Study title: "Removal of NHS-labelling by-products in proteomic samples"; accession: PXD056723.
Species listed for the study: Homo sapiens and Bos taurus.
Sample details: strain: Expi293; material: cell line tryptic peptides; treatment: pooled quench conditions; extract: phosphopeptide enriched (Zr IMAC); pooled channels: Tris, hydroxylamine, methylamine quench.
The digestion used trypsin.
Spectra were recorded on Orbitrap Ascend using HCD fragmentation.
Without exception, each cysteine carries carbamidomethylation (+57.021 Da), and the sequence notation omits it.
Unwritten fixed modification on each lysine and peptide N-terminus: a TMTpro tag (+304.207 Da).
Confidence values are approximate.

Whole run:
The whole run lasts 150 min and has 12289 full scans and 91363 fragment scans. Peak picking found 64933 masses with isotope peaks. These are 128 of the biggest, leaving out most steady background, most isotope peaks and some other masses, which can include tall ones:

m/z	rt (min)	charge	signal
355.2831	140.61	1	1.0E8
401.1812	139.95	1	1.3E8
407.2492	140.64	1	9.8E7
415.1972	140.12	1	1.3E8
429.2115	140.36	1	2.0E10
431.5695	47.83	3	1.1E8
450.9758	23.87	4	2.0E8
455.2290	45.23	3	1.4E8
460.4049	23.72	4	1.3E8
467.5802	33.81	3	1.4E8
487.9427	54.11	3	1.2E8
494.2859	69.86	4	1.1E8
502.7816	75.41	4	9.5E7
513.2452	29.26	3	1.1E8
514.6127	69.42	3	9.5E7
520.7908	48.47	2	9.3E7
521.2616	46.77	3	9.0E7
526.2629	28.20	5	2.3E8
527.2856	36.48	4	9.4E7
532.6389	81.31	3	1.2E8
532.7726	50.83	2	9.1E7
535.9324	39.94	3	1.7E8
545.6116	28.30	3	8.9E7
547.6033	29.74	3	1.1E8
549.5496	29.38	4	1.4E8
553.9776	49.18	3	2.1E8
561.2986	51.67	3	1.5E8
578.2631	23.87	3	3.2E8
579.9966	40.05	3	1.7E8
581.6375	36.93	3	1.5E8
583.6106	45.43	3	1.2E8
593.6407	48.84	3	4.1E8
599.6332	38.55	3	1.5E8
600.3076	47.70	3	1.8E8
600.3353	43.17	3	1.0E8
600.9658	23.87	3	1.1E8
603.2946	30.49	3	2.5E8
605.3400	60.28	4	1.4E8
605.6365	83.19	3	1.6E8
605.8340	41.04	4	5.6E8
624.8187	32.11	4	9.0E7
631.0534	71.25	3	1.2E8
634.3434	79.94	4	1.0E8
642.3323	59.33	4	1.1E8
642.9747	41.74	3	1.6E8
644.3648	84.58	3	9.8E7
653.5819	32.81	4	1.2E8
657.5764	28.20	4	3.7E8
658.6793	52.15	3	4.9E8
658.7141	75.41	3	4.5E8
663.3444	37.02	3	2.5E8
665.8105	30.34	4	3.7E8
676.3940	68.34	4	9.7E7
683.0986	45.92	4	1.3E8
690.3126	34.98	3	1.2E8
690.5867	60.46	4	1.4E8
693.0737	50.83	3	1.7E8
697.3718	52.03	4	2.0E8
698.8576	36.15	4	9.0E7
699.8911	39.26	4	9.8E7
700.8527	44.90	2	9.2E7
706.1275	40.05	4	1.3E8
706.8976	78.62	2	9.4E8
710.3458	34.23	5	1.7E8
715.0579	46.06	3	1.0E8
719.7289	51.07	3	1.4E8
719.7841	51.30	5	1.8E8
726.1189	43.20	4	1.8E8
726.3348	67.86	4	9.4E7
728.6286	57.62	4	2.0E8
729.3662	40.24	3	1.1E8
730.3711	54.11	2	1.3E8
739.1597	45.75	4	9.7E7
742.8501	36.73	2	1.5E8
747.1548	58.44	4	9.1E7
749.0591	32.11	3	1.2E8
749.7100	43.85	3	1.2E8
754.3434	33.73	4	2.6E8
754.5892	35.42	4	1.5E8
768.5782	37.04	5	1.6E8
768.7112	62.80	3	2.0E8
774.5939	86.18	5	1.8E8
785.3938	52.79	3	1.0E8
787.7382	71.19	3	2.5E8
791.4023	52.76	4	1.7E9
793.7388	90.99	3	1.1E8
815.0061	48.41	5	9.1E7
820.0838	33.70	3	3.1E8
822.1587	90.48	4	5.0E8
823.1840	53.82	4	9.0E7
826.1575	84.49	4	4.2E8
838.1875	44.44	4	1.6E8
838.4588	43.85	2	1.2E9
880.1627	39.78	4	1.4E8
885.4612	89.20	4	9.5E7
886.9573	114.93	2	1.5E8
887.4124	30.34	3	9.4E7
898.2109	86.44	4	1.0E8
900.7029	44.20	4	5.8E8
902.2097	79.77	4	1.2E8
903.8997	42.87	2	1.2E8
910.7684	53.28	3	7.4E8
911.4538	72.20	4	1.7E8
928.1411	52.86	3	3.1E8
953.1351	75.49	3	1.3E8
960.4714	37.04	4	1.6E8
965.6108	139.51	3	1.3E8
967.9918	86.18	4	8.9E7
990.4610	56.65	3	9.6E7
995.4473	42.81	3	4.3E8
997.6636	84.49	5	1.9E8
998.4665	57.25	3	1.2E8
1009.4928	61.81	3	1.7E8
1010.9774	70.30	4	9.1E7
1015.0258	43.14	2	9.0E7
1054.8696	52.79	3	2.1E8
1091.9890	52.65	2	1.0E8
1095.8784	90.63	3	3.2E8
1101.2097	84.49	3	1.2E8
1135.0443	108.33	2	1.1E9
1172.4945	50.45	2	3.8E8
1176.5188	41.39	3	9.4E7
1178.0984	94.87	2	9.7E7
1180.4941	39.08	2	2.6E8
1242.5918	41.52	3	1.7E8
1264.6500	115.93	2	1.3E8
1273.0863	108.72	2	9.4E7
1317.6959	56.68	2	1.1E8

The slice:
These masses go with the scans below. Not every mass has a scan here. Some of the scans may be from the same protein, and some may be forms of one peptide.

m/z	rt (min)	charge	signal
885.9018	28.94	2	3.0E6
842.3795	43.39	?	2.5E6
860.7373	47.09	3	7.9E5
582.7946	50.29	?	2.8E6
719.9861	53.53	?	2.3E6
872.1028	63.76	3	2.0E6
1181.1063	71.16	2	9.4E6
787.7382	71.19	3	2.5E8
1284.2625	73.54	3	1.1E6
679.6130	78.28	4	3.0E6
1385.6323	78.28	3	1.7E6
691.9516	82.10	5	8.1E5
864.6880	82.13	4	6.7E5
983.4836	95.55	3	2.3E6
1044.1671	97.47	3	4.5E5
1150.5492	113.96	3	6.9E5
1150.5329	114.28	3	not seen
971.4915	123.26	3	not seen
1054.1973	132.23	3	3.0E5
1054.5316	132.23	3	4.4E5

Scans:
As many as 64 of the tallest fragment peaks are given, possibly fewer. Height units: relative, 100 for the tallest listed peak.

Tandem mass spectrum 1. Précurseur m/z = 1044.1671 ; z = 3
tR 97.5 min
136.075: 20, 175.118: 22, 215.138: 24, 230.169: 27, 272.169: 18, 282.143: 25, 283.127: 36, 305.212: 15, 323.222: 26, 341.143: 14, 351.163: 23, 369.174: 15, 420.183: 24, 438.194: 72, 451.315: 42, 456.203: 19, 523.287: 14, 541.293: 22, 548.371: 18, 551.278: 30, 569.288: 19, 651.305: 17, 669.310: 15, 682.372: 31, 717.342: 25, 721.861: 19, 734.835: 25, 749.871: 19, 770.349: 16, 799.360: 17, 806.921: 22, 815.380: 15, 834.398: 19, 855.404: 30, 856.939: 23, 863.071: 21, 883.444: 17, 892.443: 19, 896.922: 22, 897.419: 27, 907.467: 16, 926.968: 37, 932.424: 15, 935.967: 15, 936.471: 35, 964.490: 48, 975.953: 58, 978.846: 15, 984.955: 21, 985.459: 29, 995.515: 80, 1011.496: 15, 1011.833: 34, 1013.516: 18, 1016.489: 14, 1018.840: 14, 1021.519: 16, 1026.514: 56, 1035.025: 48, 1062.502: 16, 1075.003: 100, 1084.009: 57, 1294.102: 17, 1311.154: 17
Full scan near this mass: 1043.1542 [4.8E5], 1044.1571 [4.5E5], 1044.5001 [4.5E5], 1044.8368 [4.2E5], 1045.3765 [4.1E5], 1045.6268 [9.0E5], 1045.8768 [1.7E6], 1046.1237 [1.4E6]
Proposed peptide: RSNSS[Phospho]GNLHMAGLTASPTPPSSSIITY
Chance of being right: 0.50
Alternative assignments: RSNS[Phospho]SGNLHMAGLTASPTPPSSSIITY (0.25); RS[Phospho]NSSGNLHMAGLTASPTPPSSSIITY (0.10); RS[Phospho]NSSGNLHMAGLTASPTPPSSSILTY (0.10)
Source protein: Serine/threonine-protein kinase tousled-like 1 (TLK1, Q9UKI8)
Ion assignments (best match): y2 at 283.13, y9 at 964.49, b9++ at 669.31, b10++ at 734.84, b11++ at 770.35, b13++ at 855.40, b16++ at 984.96, b18++ at 1084.01, y20-H2O++ at 1013.52, b12-H3PO4++ at 749.87, b14-H3PO4++ at 856.94, b14-H2O++ at 896.92, b14-NH3++ at 897.42, b16-H3PO4++ at 935.97, b16-H2O++ at 975.95, b18-H3PO4++ at 1035.03, b18-H2O++ at 1075.00, internal PPS at 282.14, internal PPSS at 369.17, internal PPSSS at 456.20, internal PPSSSI at 569.29, Y immonium at 136.08, intact tag at 305.21, b16++ 13C at 985.46

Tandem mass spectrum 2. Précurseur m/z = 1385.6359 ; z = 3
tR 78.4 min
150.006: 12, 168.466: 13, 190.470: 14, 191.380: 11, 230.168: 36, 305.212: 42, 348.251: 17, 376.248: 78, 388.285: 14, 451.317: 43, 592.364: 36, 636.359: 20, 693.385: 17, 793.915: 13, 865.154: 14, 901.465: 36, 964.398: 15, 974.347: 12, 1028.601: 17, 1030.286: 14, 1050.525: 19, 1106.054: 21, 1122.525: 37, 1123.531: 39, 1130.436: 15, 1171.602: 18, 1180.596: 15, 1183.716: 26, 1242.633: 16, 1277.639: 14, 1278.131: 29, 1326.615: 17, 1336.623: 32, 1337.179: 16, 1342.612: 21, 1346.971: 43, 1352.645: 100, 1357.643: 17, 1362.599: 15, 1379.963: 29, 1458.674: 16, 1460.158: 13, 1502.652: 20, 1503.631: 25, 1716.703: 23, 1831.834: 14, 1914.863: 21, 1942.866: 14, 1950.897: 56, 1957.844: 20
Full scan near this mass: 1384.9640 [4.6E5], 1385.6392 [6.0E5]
Proposed peptide: none found

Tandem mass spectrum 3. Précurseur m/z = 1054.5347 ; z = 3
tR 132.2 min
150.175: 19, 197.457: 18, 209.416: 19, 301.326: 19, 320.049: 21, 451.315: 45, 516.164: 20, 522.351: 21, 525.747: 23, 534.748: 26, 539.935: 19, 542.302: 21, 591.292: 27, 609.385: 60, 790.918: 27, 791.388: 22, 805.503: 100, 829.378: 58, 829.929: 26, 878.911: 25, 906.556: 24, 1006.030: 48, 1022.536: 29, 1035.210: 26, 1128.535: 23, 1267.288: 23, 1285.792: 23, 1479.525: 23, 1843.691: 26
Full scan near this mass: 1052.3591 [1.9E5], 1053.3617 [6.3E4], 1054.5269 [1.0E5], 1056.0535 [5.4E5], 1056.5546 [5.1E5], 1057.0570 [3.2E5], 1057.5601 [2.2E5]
Proposed peptide: SSVSHS[Phospho]VLSEMQVIEQETPVSAK as its M+1 isotope
Chance of being right: 0.30
Alternative assignments: SSVS[Phospho]HSVLSEMQVIEQETPVSAK as its M+1 isotope (0.25); S[Phospho]SVSHSVLSEMQVIEQETPVSAK as its M+1 isotope (0.20); SS[Phospho]VSHSVLSEMQVIEQETPVSAK as its M+1 isotope (0.15)
Localization is not certain.
Source protein: ADP-ribosylation factor GTPase-activating protein 2 (ARFGAP2, Q8N6H7)
Ion assignments (best match): y1 at 451.32, y2 at 522.35, y3 at 609.39, y5 at 805.50, y6 at 906.56, b7++ at 534.75, b8++ at 591.29, b7-H2O++ at 525.75, b8-H3PO4++ at 542.30

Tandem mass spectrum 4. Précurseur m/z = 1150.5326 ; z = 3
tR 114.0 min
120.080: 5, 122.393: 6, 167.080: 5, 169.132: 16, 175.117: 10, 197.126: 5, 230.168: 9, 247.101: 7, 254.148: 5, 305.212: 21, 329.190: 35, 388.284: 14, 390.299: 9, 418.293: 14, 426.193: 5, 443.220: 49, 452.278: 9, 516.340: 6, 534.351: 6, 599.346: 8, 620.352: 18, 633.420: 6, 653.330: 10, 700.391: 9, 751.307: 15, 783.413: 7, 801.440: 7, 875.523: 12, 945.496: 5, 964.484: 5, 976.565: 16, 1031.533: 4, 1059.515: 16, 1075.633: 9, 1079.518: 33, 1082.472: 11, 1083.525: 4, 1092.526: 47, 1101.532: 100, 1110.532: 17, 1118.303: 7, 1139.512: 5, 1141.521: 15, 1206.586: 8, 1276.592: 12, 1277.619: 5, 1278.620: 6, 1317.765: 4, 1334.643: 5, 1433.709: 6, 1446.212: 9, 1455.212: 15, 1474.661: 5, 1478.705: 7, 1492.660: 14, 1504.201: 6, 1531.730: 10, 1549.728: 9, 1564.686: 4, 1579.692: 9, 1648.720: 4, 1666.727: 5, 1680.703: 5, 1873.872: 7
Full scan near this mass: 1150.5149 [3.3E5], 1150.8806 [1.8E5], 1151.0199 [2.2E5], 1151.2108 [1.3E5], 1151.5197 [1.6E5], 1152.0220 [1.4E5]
Proposed peptide: FFTTGSDSESESSLS[Phospho]GEELVTKPVGGN
Chance of being right: 0.75
Alternative assignments: FFTTGSDSESESS[Phospho]LSGEELVTKPVGGN (0.15)
Localization is not certain.
Source protein: Eukaryotic translation initiation factor 3 subunit C (EIF3C, Q99613) (or a close relative)
Ion assignments (best match): y3 at 247.10, y5 at 443.22, y6 at 875.52, y7 at 976.57, y8 at 1075.63, y10 at 1317.77, b1 at 452.28, b2 at 599.35, b3 at 700.39, b4 at 801.44, b6 at 945.50, b9 at 1276.59, b11 at 1492.66, b12 at 1579.69, b13 at 1666.73, b22++ at 1504.20, y5-NH3 at 426.19, b11-H2O at 1474.66, b13-H2O at 1648.72, b22-H3PO4++ at 1455.21, internal PVG at 254.15, internal VTK at 633.42, F immonium at 120.08, intact tag at 305.21

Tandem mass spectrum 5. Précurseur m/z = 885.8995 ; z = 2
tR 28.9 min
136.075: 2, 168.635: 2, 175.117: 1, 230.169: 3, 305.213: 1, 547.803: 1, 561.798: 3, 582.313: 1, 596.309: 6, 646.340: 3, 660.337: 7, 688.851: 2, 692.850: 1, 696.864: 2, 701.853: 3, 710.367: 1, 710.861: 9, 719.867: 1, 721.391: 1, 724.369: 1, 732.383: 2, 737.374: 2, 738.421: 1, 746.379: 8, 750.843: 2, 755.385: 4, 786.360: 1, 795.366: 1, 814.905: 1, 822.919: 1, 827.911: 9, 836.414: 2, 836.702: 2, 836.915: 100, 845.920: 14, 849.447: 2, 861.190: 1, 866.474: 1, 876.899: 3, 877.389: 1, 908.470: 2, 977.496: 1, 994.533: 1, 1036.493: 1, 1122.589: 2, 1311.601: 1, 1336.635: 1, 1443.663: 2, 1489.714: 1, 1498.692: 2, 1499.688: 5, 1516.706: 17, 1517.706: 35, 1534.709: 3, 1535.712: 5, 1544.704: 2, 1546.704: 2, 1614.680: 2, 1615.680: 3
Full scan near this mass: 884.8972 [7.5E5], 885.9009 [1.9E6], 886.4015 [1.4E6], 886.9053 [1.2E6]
Proposed peptide: GGYRQQQS[Phospho]QTAY
Chance of being right: 0.99
Alternative assignments: none close
Source protein: Eukaryotic translation initiation factor 3 subunit C (EIF3C, Q99613) (or a close relative)
Ion assignments: b3 at 582.31, b4 at 738.42, b5 at 866.47, b6 at 994.53, b7 at 1122.59, b7++ at 561.80, b11++ at 795.37, y11-H3PO4 at 1311.60, b4-NH3 at 721.39, b5-NH3 at 849.45, b6-NH3 at 977.50, b8-H3PO4++ at 596.31, b9-H3PO4++ at 660.34, b10-H3PO4++ at 710.86, b10-H2O++ at 750.84, b11-H3PO4++ at 746.38, b11-H2O++ at 786.36, precursor-H3PO4++ at 836.92, precursor-H2O++ at 876.90, precursor-NH3++ at 877.39, Y immonium at 136.08, intact tag at 305.21

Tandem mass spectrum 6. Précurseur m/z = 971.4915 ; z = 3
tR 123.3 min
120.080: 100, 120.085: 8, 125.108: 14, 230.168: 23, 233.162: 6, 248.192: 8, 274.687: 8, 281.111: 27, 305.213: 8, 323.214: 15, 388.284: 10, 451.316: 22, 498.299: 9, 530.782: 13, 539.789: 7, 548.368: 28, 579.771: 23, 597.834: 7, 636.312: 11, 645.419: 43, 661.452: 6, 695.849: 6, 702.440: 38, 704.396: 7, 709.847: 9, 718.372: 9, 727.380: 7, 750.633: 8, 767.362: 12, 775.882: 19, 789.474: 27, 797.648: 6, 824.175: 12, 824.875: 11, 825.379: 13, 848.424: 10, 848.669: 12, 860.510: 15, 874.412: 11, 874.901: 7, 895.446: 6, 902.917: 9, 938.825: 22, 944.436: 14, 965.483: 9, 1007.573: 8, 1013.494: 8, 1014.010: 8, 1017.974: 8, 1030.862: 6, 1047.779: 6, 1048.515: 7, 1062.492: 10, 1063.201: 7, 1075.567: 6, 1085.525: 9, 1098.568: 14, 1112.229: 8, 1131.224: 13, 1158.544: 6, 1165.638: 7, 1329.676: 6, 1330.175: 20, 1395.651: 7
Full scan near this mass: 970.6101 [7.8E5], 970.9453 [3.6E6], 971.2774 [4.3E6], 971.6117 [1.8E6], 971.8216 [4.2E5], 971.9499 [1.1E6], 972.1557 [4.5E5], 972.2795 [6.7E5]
Proposed peptide: SSRS[Phospho]QLDLFDDVGTFASGPPK
Chance of being right: 0.40
Alternative assignments: SS[Phospho]RSQLDLFDDVGTFASGPPK (0.35); S[Phospho]SRSQLDLFDDVGTFASGPPK (0.25)
Localization is not certain.
Source protein: ADP-ribosylation factor GTPase-activating protein 2 (ARFGAP2, Q8N6H7)
Ion assignments (best match): y1 at 451.32, y2 at 548.37, y2++ at 274.69, y3 at 645.42, y3++ at 323.21, y4 at 702.44, y5 at 789.47, y6 at 860.51, y7 at 1007.57, y9 at 1165.64, b7 at 1158.54, b7++ at 579.77, b8++ at 636.31, b9++ at 709.85, b10++ at 767.36, b11++ at 824.88, b12++ at 874.41, b13++ at 902.92, b16++ at 1062.49, b4-H3PO4 at 704.40, b7-H3PO4++ at 530.78, b10-H3PO4++ at 718.37, b11-H3PO4++ at 775.88, b14-H2O++ at 944.44, b15-H2O++ at 1017.97, b16-H3PO4++ at 1013.49, b18-H3PO4++ at 1085.53, precursor-H3PO4+++ at 938.83, precursor-H2O+++ at 965.48, F immonium at 120.08, intact tag at 305.21, b11++ 13C at 825.38

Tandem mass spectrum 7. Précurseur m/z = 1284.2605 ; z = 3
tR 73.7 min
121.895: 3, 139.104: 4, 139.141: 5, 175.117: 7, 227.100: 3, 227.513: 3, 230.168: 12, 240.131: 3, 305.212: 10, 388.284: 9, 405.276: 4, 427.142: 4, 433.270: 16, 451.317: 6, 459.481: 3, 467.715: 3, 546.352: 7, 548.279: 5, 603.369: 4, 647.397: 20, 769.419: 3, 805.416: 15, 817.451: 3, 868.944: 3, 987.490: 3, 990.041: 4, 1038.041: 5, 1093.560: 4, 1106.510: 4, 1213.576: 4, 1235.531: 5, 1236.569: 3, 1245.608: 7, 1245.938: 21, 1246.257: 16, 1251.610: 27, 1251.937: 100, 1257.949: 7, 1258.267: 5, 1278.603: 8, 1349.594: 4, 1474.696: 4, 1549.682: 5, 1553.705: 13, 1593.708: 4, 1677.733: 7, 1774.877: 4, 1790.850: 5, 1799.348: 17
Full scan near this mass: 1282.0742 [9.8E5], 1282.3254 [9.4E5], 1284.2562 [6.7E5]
Proposed peptide: QLTPPEGSSKS[Phospho]EQDQAENEGEDSAVLMER as its M+1 isotope
Chance of being right: 0.30
Alternative assignments: QLTPPEGS[Phospho]SKSEQDQAENEGEDSAVLMER as its M+1 isotope (0.30); QLTPPEGSS[Phospho]KSEQDQAENEGEDSAVLMER as its M+1 isotope (0.30)
Localization is not certain.
Source protein: Eukaryotic translation initiation factor 3 subunit C (EIF3C, Q99613) (or a close relative)
Ion assignments (best match): y1 at 175.12, y4 at 548.28, y7 at 805.42, y10 at 1106.51, y11 at 1235.53, y12 at 1349.59, y14 at 1549.68, y15 at 1677.73, b1 at 433.27, b2 at 546.35, b3 at 647.40, b14-H3PO4++ at 1038.04, b24-NH3++ at 1593.71, a1 at 405.28, intact tag at 305.21

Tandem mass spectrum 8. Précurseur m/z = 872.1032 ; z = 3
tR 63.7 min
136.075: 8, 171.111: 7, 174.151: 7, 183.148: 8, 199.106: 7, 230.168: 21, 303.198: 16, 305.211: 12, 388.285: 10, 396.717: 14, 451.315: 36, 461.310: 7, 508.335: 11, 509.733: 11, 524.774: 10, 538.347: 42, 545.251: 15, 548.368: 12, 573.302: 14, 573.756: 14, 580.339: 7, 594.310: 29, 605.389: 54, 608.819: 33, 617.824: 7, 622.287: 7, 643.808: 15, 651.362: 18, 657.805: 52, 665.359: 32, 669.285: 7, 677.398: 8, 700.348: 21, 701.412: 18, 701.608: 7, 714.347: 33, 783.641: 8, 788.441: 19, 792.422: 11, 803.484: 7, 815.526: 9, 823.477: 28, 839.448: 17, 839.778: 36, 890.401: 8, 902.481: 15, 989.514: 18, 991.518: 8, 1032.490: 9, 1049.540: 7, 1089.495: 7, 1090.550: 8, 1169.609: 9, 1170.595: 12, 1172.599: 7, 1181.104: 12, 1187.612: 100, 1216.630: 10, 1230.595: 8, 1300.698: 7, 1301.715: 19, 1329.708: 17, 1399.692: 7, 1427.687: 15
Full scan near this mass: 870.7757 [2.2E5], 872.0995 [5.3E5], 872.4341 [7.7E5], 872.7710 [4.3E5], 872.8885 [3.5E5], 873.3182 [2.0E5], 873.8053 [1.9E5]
Proposed peptide: RFS[Phospho]DQAGPAIPTSNSYSK
Chance of being right: 0.99
Alternative assignments: none close
Source protein: a variant or close relative of Serine/threonine-protein kinase MARK2 (MARK2, Q7KZI7)
Ion assignments: y1 at 451.32, y2 at 538.35, y3 at 701.41, y4 at 788.44, y5 at 902.48, y6 at 989.51, y7 at 1090.55, y8 at 1187.61, y8++ at 594.31, y9 at 1300.70, b1 at 461.31, b4 at 890.40, b5++ at 509.73, b6 at 1089.50, b6++ at 545.25, b7++ at 573.76, b8++ at 622.29, b9++ at 657.81, b10 at 1427.69, b10++ at 714.35, y8-H2O at 1169.61, y8-NH3 at 1170.60, b3-H3PO4 at 677.40, b4-H3PO4 at 792.42, b4-H3PO4++ at 396.72, b6-H3PO4 at 991.52, b7-H3PO4++ at 524.77, b8-H3PO4++ at 573.30, b9-H3PO4 at 1216.63, b9-H3PO4++ at 608.82, b10-H3PO4 at 1329.71, b10-H3PO4++ at 665.36, a10 at 1399.69, precursor-H3PO4+++ at 839.45, internal PT-CO at 171.11, internal PT at 199.11, Y immonium at 136.08, intact tag at 305.21, precursor-H3PO4+++ 13C at 839.78

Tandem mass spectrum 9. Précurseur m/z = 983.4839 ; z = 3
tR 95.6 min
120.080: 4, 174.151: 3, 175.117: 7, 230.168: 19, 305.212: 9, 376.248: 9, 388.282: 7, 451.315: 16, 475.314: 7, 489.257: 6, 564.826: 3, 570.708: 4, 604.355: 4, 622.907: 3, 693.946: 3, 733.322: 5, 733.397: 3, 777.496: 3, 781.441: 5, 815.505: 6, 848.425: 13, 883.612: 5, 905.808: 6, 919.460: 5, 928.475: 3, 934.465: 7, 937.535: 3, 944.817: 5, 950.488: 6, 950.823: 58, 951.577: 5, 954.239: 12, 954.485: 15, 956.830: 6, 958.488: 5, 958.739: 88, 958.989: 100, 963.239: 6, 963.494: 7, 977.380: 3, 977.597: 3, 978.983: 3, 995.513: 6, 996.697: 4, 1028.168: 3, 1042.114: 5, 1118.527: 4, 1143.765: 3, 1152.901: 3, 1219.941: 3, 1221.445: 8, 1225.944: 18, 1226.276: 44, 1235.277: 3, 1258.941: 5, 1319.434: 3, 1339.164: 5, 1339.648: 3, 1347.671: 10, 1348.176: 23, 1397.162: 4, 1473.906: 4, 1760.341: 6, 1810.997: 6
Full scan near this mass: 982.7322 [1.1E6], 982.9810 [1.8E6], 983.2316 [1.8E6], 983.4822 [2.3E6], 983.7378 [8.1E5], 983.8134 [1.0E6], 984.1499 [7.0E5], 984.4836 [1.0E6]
Proposed peptide: S[Phospho]DEDEDEDGVSAATFLKK
Chance of being right: 0.99
Alternative assignments: none close
Source protein: Eukaryotic translation initiation factor 3 subunit C (EIF3C, Q99613) (or a close relative)
Ion assignments: y1 at 451.32, y2 at 883.61, y3 at 996.70, y4 at 1143.77, y5++ at 622.91, y7++ at 693.95, y8 at 1473.91, y10++ at 815.51, y12++ at 937.54, b8 at 1319.43, b2-H3PO4 at 489.26, b4-H3PO4 at 733.32, precursor-H3PO4+++ at 950.82, F immonium at 120.08, intact tag at 305.21

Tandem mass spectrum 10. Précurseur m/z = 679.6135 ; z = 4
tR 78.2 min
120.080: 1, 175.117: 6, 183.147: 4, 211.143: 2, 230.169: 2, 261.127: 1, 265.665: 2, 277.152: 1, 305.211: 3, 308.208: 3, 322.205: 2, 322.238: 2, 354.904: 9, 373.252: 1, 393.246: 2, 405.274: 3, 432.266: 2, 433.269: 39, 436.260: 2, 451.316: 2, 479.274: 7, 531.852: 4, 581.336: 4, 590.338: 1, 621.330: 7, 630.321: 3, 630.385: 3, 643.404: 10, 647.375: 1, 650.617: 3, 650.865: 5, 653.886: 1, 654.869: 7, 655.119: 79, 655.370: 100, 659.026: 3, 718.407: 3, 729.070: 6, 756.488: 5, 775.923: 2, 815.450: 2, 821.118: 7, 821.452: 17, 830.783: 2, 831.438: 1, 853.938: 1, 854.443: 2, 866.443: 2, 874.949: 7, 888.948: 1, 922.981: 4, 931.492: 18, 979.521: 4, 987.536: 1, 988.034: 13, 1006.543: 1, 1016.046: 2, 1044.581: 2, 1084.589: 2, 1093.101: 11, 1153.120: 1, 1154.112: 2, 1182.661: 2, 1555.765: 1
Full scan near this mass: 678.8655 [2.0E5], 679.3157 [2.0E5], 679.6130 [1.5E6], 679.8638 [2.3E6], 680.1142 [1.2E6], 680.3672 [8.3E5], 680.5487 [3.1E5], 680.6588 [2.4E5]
Proposed peptide: QPLLLS[Phospho]EDEEDTKRVVR
Chance of being right: 0.99
Alternative assignments: none close
Source protein: Eukaryotic translation initiation factor 3 subunit C (EIF3C, Q99613) (or a close relative)
Ion assignments: y1 at 175.12, y3 at 373.25, y6++ at 531.85, y6+++ at 354.90, y7+++ at 393.25, y8++ at 653.89, y8+++ at 436.26, y9++ at 718.41, y9+++ at 479.27, y10++ at 775.92, b1 at 433.27, b3 at 643.40, b4 at 756.49, y11-H2O++ at 831.44, y12-H3PO4++ at 874.95, y13-H3PO4++ at 931.49, y14-H3PO4++ at 988.03, y15-H3PO4++ at 1044.58, y16-H3PO4++ at 1093.10, b8-H3PO4 at 1182.66, b11-H3PO4 at 1555.77, a1 at 405.27, precursor-H3PO4++++ at 655.12, internal PL-CO at 183.15, internal PL at 211.14, intact tag at 305.21, precursor-H3PO4++++ 13C at 655.37

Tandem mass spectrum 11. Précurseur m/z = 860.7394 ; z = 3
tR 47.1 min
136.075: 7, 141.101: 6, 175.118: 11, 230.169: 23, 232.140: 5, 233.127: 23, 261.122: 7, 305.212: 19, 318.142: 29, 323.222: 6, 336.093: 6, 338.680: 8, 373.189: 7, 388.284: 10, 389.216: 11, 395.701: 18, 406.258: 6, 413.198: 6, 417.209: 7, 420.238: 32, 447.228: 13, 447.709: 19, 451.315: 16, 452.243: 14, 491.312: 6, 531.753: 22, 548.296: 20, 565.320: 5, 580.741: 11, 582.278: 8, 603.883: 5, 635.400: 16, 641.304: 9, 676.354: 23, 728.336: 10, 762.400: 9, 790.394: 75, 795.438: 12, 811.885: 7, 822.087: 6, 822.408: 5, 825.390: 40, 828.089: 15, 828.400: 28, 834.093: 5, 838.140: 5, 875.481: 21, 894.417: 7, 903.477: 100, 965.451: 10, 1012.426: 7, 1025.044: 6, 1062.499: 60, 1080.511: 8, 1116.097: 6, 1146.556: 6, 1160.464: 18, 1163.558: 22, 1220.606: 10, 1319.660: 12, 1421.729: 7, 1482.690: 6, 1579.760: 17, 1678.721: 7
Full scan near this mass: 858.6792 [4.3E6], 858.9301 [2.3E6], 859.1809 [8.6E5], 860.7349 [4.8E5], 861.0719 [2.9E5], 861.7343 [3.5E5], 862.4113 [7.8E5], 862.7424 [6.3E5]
Proposed peptide: DQQNLPYGVTPAS[Phospho]PSGHSQGR
Chance of being right: 0.99
Alternative assignments: none close
Source protein: Serine/threonine-protein kinase MARK2 (MARK2, Q7KZI7)
Ion assignments: y1 at 175.12, y2 at 232.14, y4 at 447.23, y6 at 641.30, y7 at 728.34, y8 at 825.39, y8++ at 413.20, y11 at 1160.46, y11++ at 580.74, b1 at 420.24, b2 at 548.30, b3 at 676.35, b4 at 790.39, b5 at 903.48, b8 at 1220.61, y9-H3PO4 at 894.42, y9-H3PO4++ at 447.71, y10-H3PO4 at 965.45, y11-H3PO4 at 1062.50, y11-H3PO4++ at 531.75, y12-H3PO4 at 1163.56, y12-H3PO4++ at 582.28, y15-H3PO4 at 1482.69, y16-H3PO4 at 1579.76, b7-NH3 at 1146.56, a4 at 762.40, a5 at 875.48, internal PY-CO at 233.13, internal PY at 261.12, internal PYG at 318.14, internal PAS[Phospho] at 336.09, internal PYGV at 417.21, Y immonium at 136.08, intact tag at 305.21

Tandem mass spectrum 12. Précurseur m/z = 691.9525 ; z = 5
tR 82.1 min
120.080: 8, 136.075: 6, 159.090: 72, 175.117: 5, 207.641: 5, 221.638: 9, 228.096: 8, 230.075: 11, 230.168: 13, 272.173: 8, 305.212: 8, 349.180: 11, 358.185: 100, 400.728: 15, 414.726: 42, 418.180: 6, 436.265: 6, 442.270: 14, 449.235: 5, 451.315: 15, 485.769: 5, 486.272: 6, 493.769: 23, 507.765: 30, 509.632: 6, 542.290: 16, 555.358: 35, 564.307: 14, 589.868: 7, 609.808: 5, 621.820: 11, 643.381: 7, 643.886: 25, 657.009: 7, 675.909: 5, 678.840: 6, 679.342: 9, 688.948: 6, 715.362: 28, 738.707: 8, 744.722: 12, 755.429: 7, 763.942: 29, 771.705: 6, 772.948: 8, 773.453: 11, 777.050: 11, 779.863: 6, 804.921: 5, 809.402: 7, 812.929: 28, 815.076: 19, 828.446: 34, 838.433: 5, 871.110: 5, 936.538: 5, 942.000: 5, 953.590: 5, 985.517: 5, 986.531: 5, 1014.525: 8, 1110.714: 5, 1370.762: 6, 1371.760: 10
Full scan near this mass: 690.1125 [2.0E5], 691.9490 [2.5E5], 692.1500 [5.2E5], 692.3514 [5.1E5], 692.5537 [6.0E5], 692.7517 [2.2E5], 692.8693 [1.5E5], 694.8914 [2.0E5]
Proposed peptide: HGTDLWIDNMSSAVPNHS[Phospho]PEKK
Chance of being right: 0.98
Alternative assignments: none close
Source protein: ADP-ribosylation factor GTPase-activating protein 2 (ARFGAP2, Q8N6H7)
Ion assignments: y1 at 451.32, y4++ at 555.36, y8++ at 812.93, y8+++ at 542.29, y12+++ at 657.01, y14+++ at 738.71, y15+++ at 777.05, b1 at 442.27, b1++ at 221.64, b4 at 715.36, b4++ at 358.19, b5 at 828.45, b5++ at 414.73, b6 at 1014.53, b6++ at 507.77, b7++ at 564.31, b8++ at 621.82, b9++ at 678.84, y5-H3PO4++ at 589.87, y8-H3PO4++ at 763.94, b4-H2O++ at 349.18, a6 at 986.53, internal DN at 230.08, W immonium at 159.09, intact tag at 305.21, b9++ 13C at 679.34

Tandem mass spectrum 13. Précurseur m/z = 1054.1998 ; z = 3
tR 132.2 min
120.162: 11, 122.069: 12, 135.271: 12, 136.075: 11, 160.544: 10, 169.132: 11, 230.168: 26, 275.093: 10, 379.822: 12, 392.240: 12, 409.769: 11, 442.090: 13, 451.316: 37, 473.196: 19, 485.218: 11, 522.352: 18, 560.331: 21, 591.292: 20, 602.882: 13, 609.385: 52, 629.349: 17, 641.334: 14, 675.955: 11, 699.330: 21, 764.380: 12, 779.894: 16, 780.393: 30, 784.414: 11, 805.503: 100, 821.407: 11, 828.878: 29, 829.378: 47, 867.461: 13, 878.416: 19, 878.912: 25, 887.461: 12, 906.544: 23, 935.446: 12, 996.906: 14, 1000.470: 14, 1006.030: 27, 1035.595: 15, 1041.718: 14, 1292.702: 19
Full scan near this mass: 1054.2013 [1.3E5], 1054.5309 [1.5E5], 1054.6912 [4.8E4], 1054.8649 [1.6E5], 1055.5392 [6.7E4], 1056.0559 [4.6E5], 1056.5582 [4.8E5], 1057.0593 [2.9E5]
Proposed peptide: SS[Phospho]VSHSVLSEMQVIEQETPVSAK
Chance of being right: 0.65
Alternative assignments: SSVS[Phospho]HSVLSEMQVIEQETPVSAK (0.15); SSVSHS[Phospho]VLSEMQVIEQETPVSAK (0.10); S[Phospho]SVSHSVLSEMQVIEQETPVSAK (0.05)
Localization is not certain.
Source protein: ADP-ribosylation factor GTPase-activating protein 2 (ARFGAP2, Q8N6H7)
Ion assignments (best match): y1 at 451.32, y2 at 522.35, y3 at 609.39, y5 at 805.50, y6 at 906.54, y7 at 1035.60, y9 at 1292.70, b1 at 392.24, b6++ at 485.22, b8++ at 591.29, b10++ at 699.33, b12++ at 828.88, b13++ at 878.42, b3-H3PO4 at 560.33, b5-H3PO4 at 784.41, b12-H3PO4++ at 779.89, b12++ 13C at 829.38, b13++ 13C at 878.91

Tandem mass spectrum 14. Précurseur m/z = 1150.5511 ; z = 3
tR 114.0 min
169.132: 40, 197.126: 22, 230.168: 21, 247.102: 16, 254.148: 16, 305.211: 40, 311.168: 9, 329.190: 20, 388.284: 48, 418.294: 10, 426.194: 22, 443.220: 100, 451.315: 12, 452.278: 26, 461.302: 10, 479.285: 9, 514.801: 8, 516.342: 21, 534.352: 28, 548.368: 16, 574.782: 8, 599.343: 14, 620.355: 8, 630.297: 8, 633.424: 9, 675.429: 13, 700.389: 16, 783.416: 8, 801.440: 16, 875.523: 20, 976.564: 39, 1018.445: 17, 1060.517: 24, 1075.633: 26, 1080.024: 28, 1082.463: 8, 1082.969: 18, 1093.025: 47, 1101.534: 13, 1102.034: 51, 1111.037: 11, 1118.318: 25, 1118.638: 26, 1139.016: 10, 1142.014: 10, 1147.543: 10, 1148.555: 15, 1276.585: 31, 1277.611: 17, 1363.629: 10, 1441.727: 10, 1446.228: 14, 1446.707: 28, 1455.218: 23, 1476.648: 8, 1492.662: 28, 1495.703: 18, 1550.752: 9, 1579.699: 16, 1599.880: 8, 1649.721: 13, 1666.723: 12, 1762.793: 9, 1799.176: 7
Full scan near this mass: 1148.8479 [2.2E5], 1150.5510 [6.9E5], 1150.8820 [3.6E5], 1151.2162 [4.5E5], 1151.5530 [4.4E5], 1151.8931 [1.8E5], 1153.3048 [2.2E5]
Proposed peptide: FFTTGSDSESESSLS[Phospho]GEELVTKPVGGN
Chance of being right: 0.90
Alternative assignments: FFTTGSDSESESS[Phospho]LSGEELVTKPVGGN (0.05)
Localization is not certain.
Source protein: Eukaryotic translation initiation factor 3 subunit C (EIF3C, Q99613) (or a close relative)
Ion assignments (best match): y3 at 247.10, y5 at 443.22, y6 at 875.52, y7 at 976.56, y8 at 1075.63, b1 at 452.28, b2 at 599.34, b3 at 700.39, b4 at 801.44, b7 at 1060.52, b8 at 1147.54, b9 at 1276.59, b10 at 1363.63, b11 at 1492.66, b12 at 1579.70, b13 at 1666.72, y5-NH3 at 426.19, b4-H2O at 783.42, b22-H3PO4++ at 1455.22, b22-NH3++ at 1495.70, internal PVG at 254.15, internal PVGG at 311.17, internal VTK at 633.42, intact tag at 305.21

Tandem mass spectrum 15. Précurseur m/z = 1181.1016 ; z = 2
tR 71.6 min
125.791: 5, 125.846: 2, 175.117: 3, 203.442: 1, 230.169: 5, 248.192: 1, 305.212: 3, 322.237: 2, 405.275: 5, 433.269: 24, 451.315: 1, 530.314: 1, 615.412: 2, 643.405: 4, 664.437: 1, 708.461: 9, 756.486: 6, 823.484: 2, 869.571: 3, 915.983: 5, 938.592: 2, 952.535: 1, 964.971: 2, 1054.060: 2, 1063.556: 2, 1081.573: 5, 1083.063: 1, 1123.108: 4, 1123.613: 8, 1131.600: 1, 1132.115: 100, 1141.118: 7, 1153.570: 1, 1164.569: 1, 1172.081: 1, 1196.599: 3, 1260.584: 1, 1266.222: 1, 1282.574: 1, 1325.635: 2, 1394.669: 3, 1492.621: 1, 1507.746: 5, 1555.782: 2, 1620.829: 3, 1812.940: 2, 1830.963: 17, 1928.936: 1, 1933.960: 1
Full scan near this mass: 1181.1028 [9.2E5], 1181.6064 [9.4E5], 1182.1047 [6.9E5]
Against scan 10, the neutral mass is about 354.24 Da lighter. The peaks in common include scan 10's b1, b3, b4 and y1.
Proposed peptide: QPLLLS[Phospho]EDEEDTKR
Chance of being right: 0.99
Alternative assignments: none close
Source protein: Eukaryotic translation initiation factor 3 subunit C (EIF3C, Q99613) (or a close relative)
Ion assignments: y1 at 175.12, y3 at 708.46, y4 at 823.48, y5 at 952.54, y6 at 1081.57, y7 at 1196.60, y8 at 1325.64, y9 at 1492.62, y13 at 1928.94, y13++ at 964.97, b1 at 433.27, b3 at 643.41, b4 at 756.49, b5 at 869.57, y6-H2O at 1063.56, y9-H3PO4 at 1394.67, y10-H3PO4 at 1507.75, y11-H3PO4 at 1620.83, y13-H3PO4 at 1830.96, y13-H3PO4++ at 915.98, b6-H3PO4 at 938.59, a1 at 405.28, a3 at 615.41, precursor-H3PO4++ at 1132.12, intact tag at 305.21

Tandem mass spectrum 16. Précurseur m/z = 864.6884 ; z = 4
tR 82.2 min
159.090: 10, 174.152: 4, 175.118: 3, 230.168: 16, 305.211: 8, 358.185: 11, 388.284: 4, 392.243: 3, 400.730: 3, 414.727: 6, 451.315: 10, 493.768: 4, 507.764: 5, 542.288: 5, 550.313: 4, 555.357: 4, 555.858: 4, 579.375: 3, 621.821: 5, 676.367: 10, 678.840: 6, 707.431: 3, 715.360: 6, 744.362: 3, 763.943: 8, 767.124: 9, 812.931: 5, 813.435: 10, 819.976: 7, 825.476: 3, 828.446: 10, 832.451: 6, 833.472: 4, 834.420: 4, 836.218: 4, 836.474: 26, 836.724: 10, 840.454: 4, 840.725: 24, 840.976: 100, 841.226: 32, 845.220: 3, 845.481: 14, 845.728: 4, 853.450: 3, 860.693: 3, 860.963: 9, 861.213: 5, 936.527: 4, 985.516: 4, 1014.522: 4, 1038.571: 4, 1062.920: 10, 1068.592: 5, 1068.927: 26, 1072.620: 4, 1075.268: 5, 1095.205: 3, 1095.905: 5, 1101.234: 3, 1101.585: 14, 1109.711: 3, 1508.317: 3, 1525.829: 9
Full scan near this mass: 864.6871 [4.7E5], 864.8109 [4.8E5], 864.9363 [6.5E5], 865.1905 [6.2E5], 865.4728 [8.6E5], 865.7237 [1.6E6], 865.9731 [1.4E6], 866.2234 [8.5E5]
The same neutral mass as scan 12, at another charge and at about the same time. Shared peaks include scan 12's b6, b6++, b8++, b9++, y1, y4++, y8++ and y8+++.
Proposed peptide: HGTDLWIDNMSSAVPNHS[Phospho]PEKK
Chance of being right: 0.90
Alternative assignments: none close
Source protein: ADP-ribosylation factor GTPase-activating protein 2 (ARFGAP2, Q8N6H7)
Ion assignments: y1 at 451.32, y4 at 1109.71, y4++ at 555.36, y8++ at 812.93, y8+++ at 542.29, b4 at 715.36, b4++ at 358.19, b5 at 828.45, b5++ at 414.73, b6 at 1014.52, b6++ at 507.76, b8++ at 621.82, b9++ at 678.84, b10++ at 744.36, y8-H3PO4++ at 763.94, W immonium at 159.09, intact tag at 305.21, y4++ 13C at 555.86

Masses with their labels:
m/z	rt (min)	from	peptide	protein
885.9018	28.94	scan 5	GGYRQQQS[Phospho]QTAY	EIF3C (or a close relative)
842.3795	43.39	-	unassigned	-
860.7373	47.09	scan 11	DQQNLPYGVTPAS[Phospho]PSGHSQGR	MARK2
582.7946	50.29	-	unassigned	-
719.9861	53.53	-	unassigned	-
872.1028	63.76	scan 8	RFS[Phospho]DQAGPAIPTSNSYSK	a variant or close relative of MARK2
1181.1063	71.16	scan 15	QPLLLS[Phospho]EDEEDTKR	EIF3C (or a close relative)
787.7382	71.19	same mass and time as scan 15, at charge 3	QPLLLS[Phospho]EDEEDTKR	EIF3C (or a close relative)
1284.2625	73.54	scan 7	QLTPPEGSSKS[Phospho]EQDQAENEGEDSAVLMER as its M+1 isotope (site uncertain)	EIF3C (or a close relative)
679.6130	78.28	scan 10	QPLLLS[Phospho]EDEEDTKRVVR	EIF3C (or a close relative)
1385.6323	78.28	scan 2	unassigned	-
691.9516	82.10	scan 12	HGTDLWIDNMSSAVPNHS[Phospho]PEKK	ARFGAP2
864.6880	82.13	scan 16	HGTDLWIDNMSSAVPNHS[Phospho]PEKK	ARFGAP2
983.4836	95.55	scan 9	S[Phospho]DEDEDEDGVSAATFLKK	EIF3C (or a close relative)
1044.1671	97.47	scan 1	RSNSS[Phospho]GNLHMAGLTASPTPPSSSIITY (site uncertain)	TLK1
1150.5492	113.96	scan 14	FFTTGSDSESESSLS[Phospho]GEELVTKPVGGN (site uncertain)	EIF3C (or a close relative)
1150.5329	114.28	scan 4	FFTTGSDSESESSLS[Phospho]GEELVTKPVGGN (site uncertain)	EIF3C (or a close relative)
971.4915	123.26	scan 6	SSRS[Phospho]QLDLFDDVGTFASGPPK (site uncertain)	ARFGAP2
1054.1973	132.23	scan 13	SS[Phospho]VSHSVLSEMQVIEQETPVSAK (site uncertain)	ARFGAP2
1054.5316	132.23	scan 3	SSVSHS[Phospho]VLSEMQVIEQETPVSAK as its M+1 isotope (site uncertain)	ARFGAP2

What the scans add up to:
- Scans 3, 6, 12, 13 and 16: 3 peptides of ADP-ribosylation factor GTPase-activating protein 2 (ARFGAP2, Q8N6H7). These scans cover residues 129-150 and 314-357 of its 521 residues.
- Scans 4, 5, 7, 9, 10, 14 and 15: 6 peptides of Eukaryotic translation initiation factor 3 subunit C (EIF3C, Q99613). These scans cover residues 4-30, 34-50, 182-199, 522-550 and 902-913 of its 913 residues. Each could also come from a close relative.
- Scans 8 and 11: 2 peptides of Serine/threonine-protein kinase MARK2 (MARK2, Q7KZI7) or of its close relatives.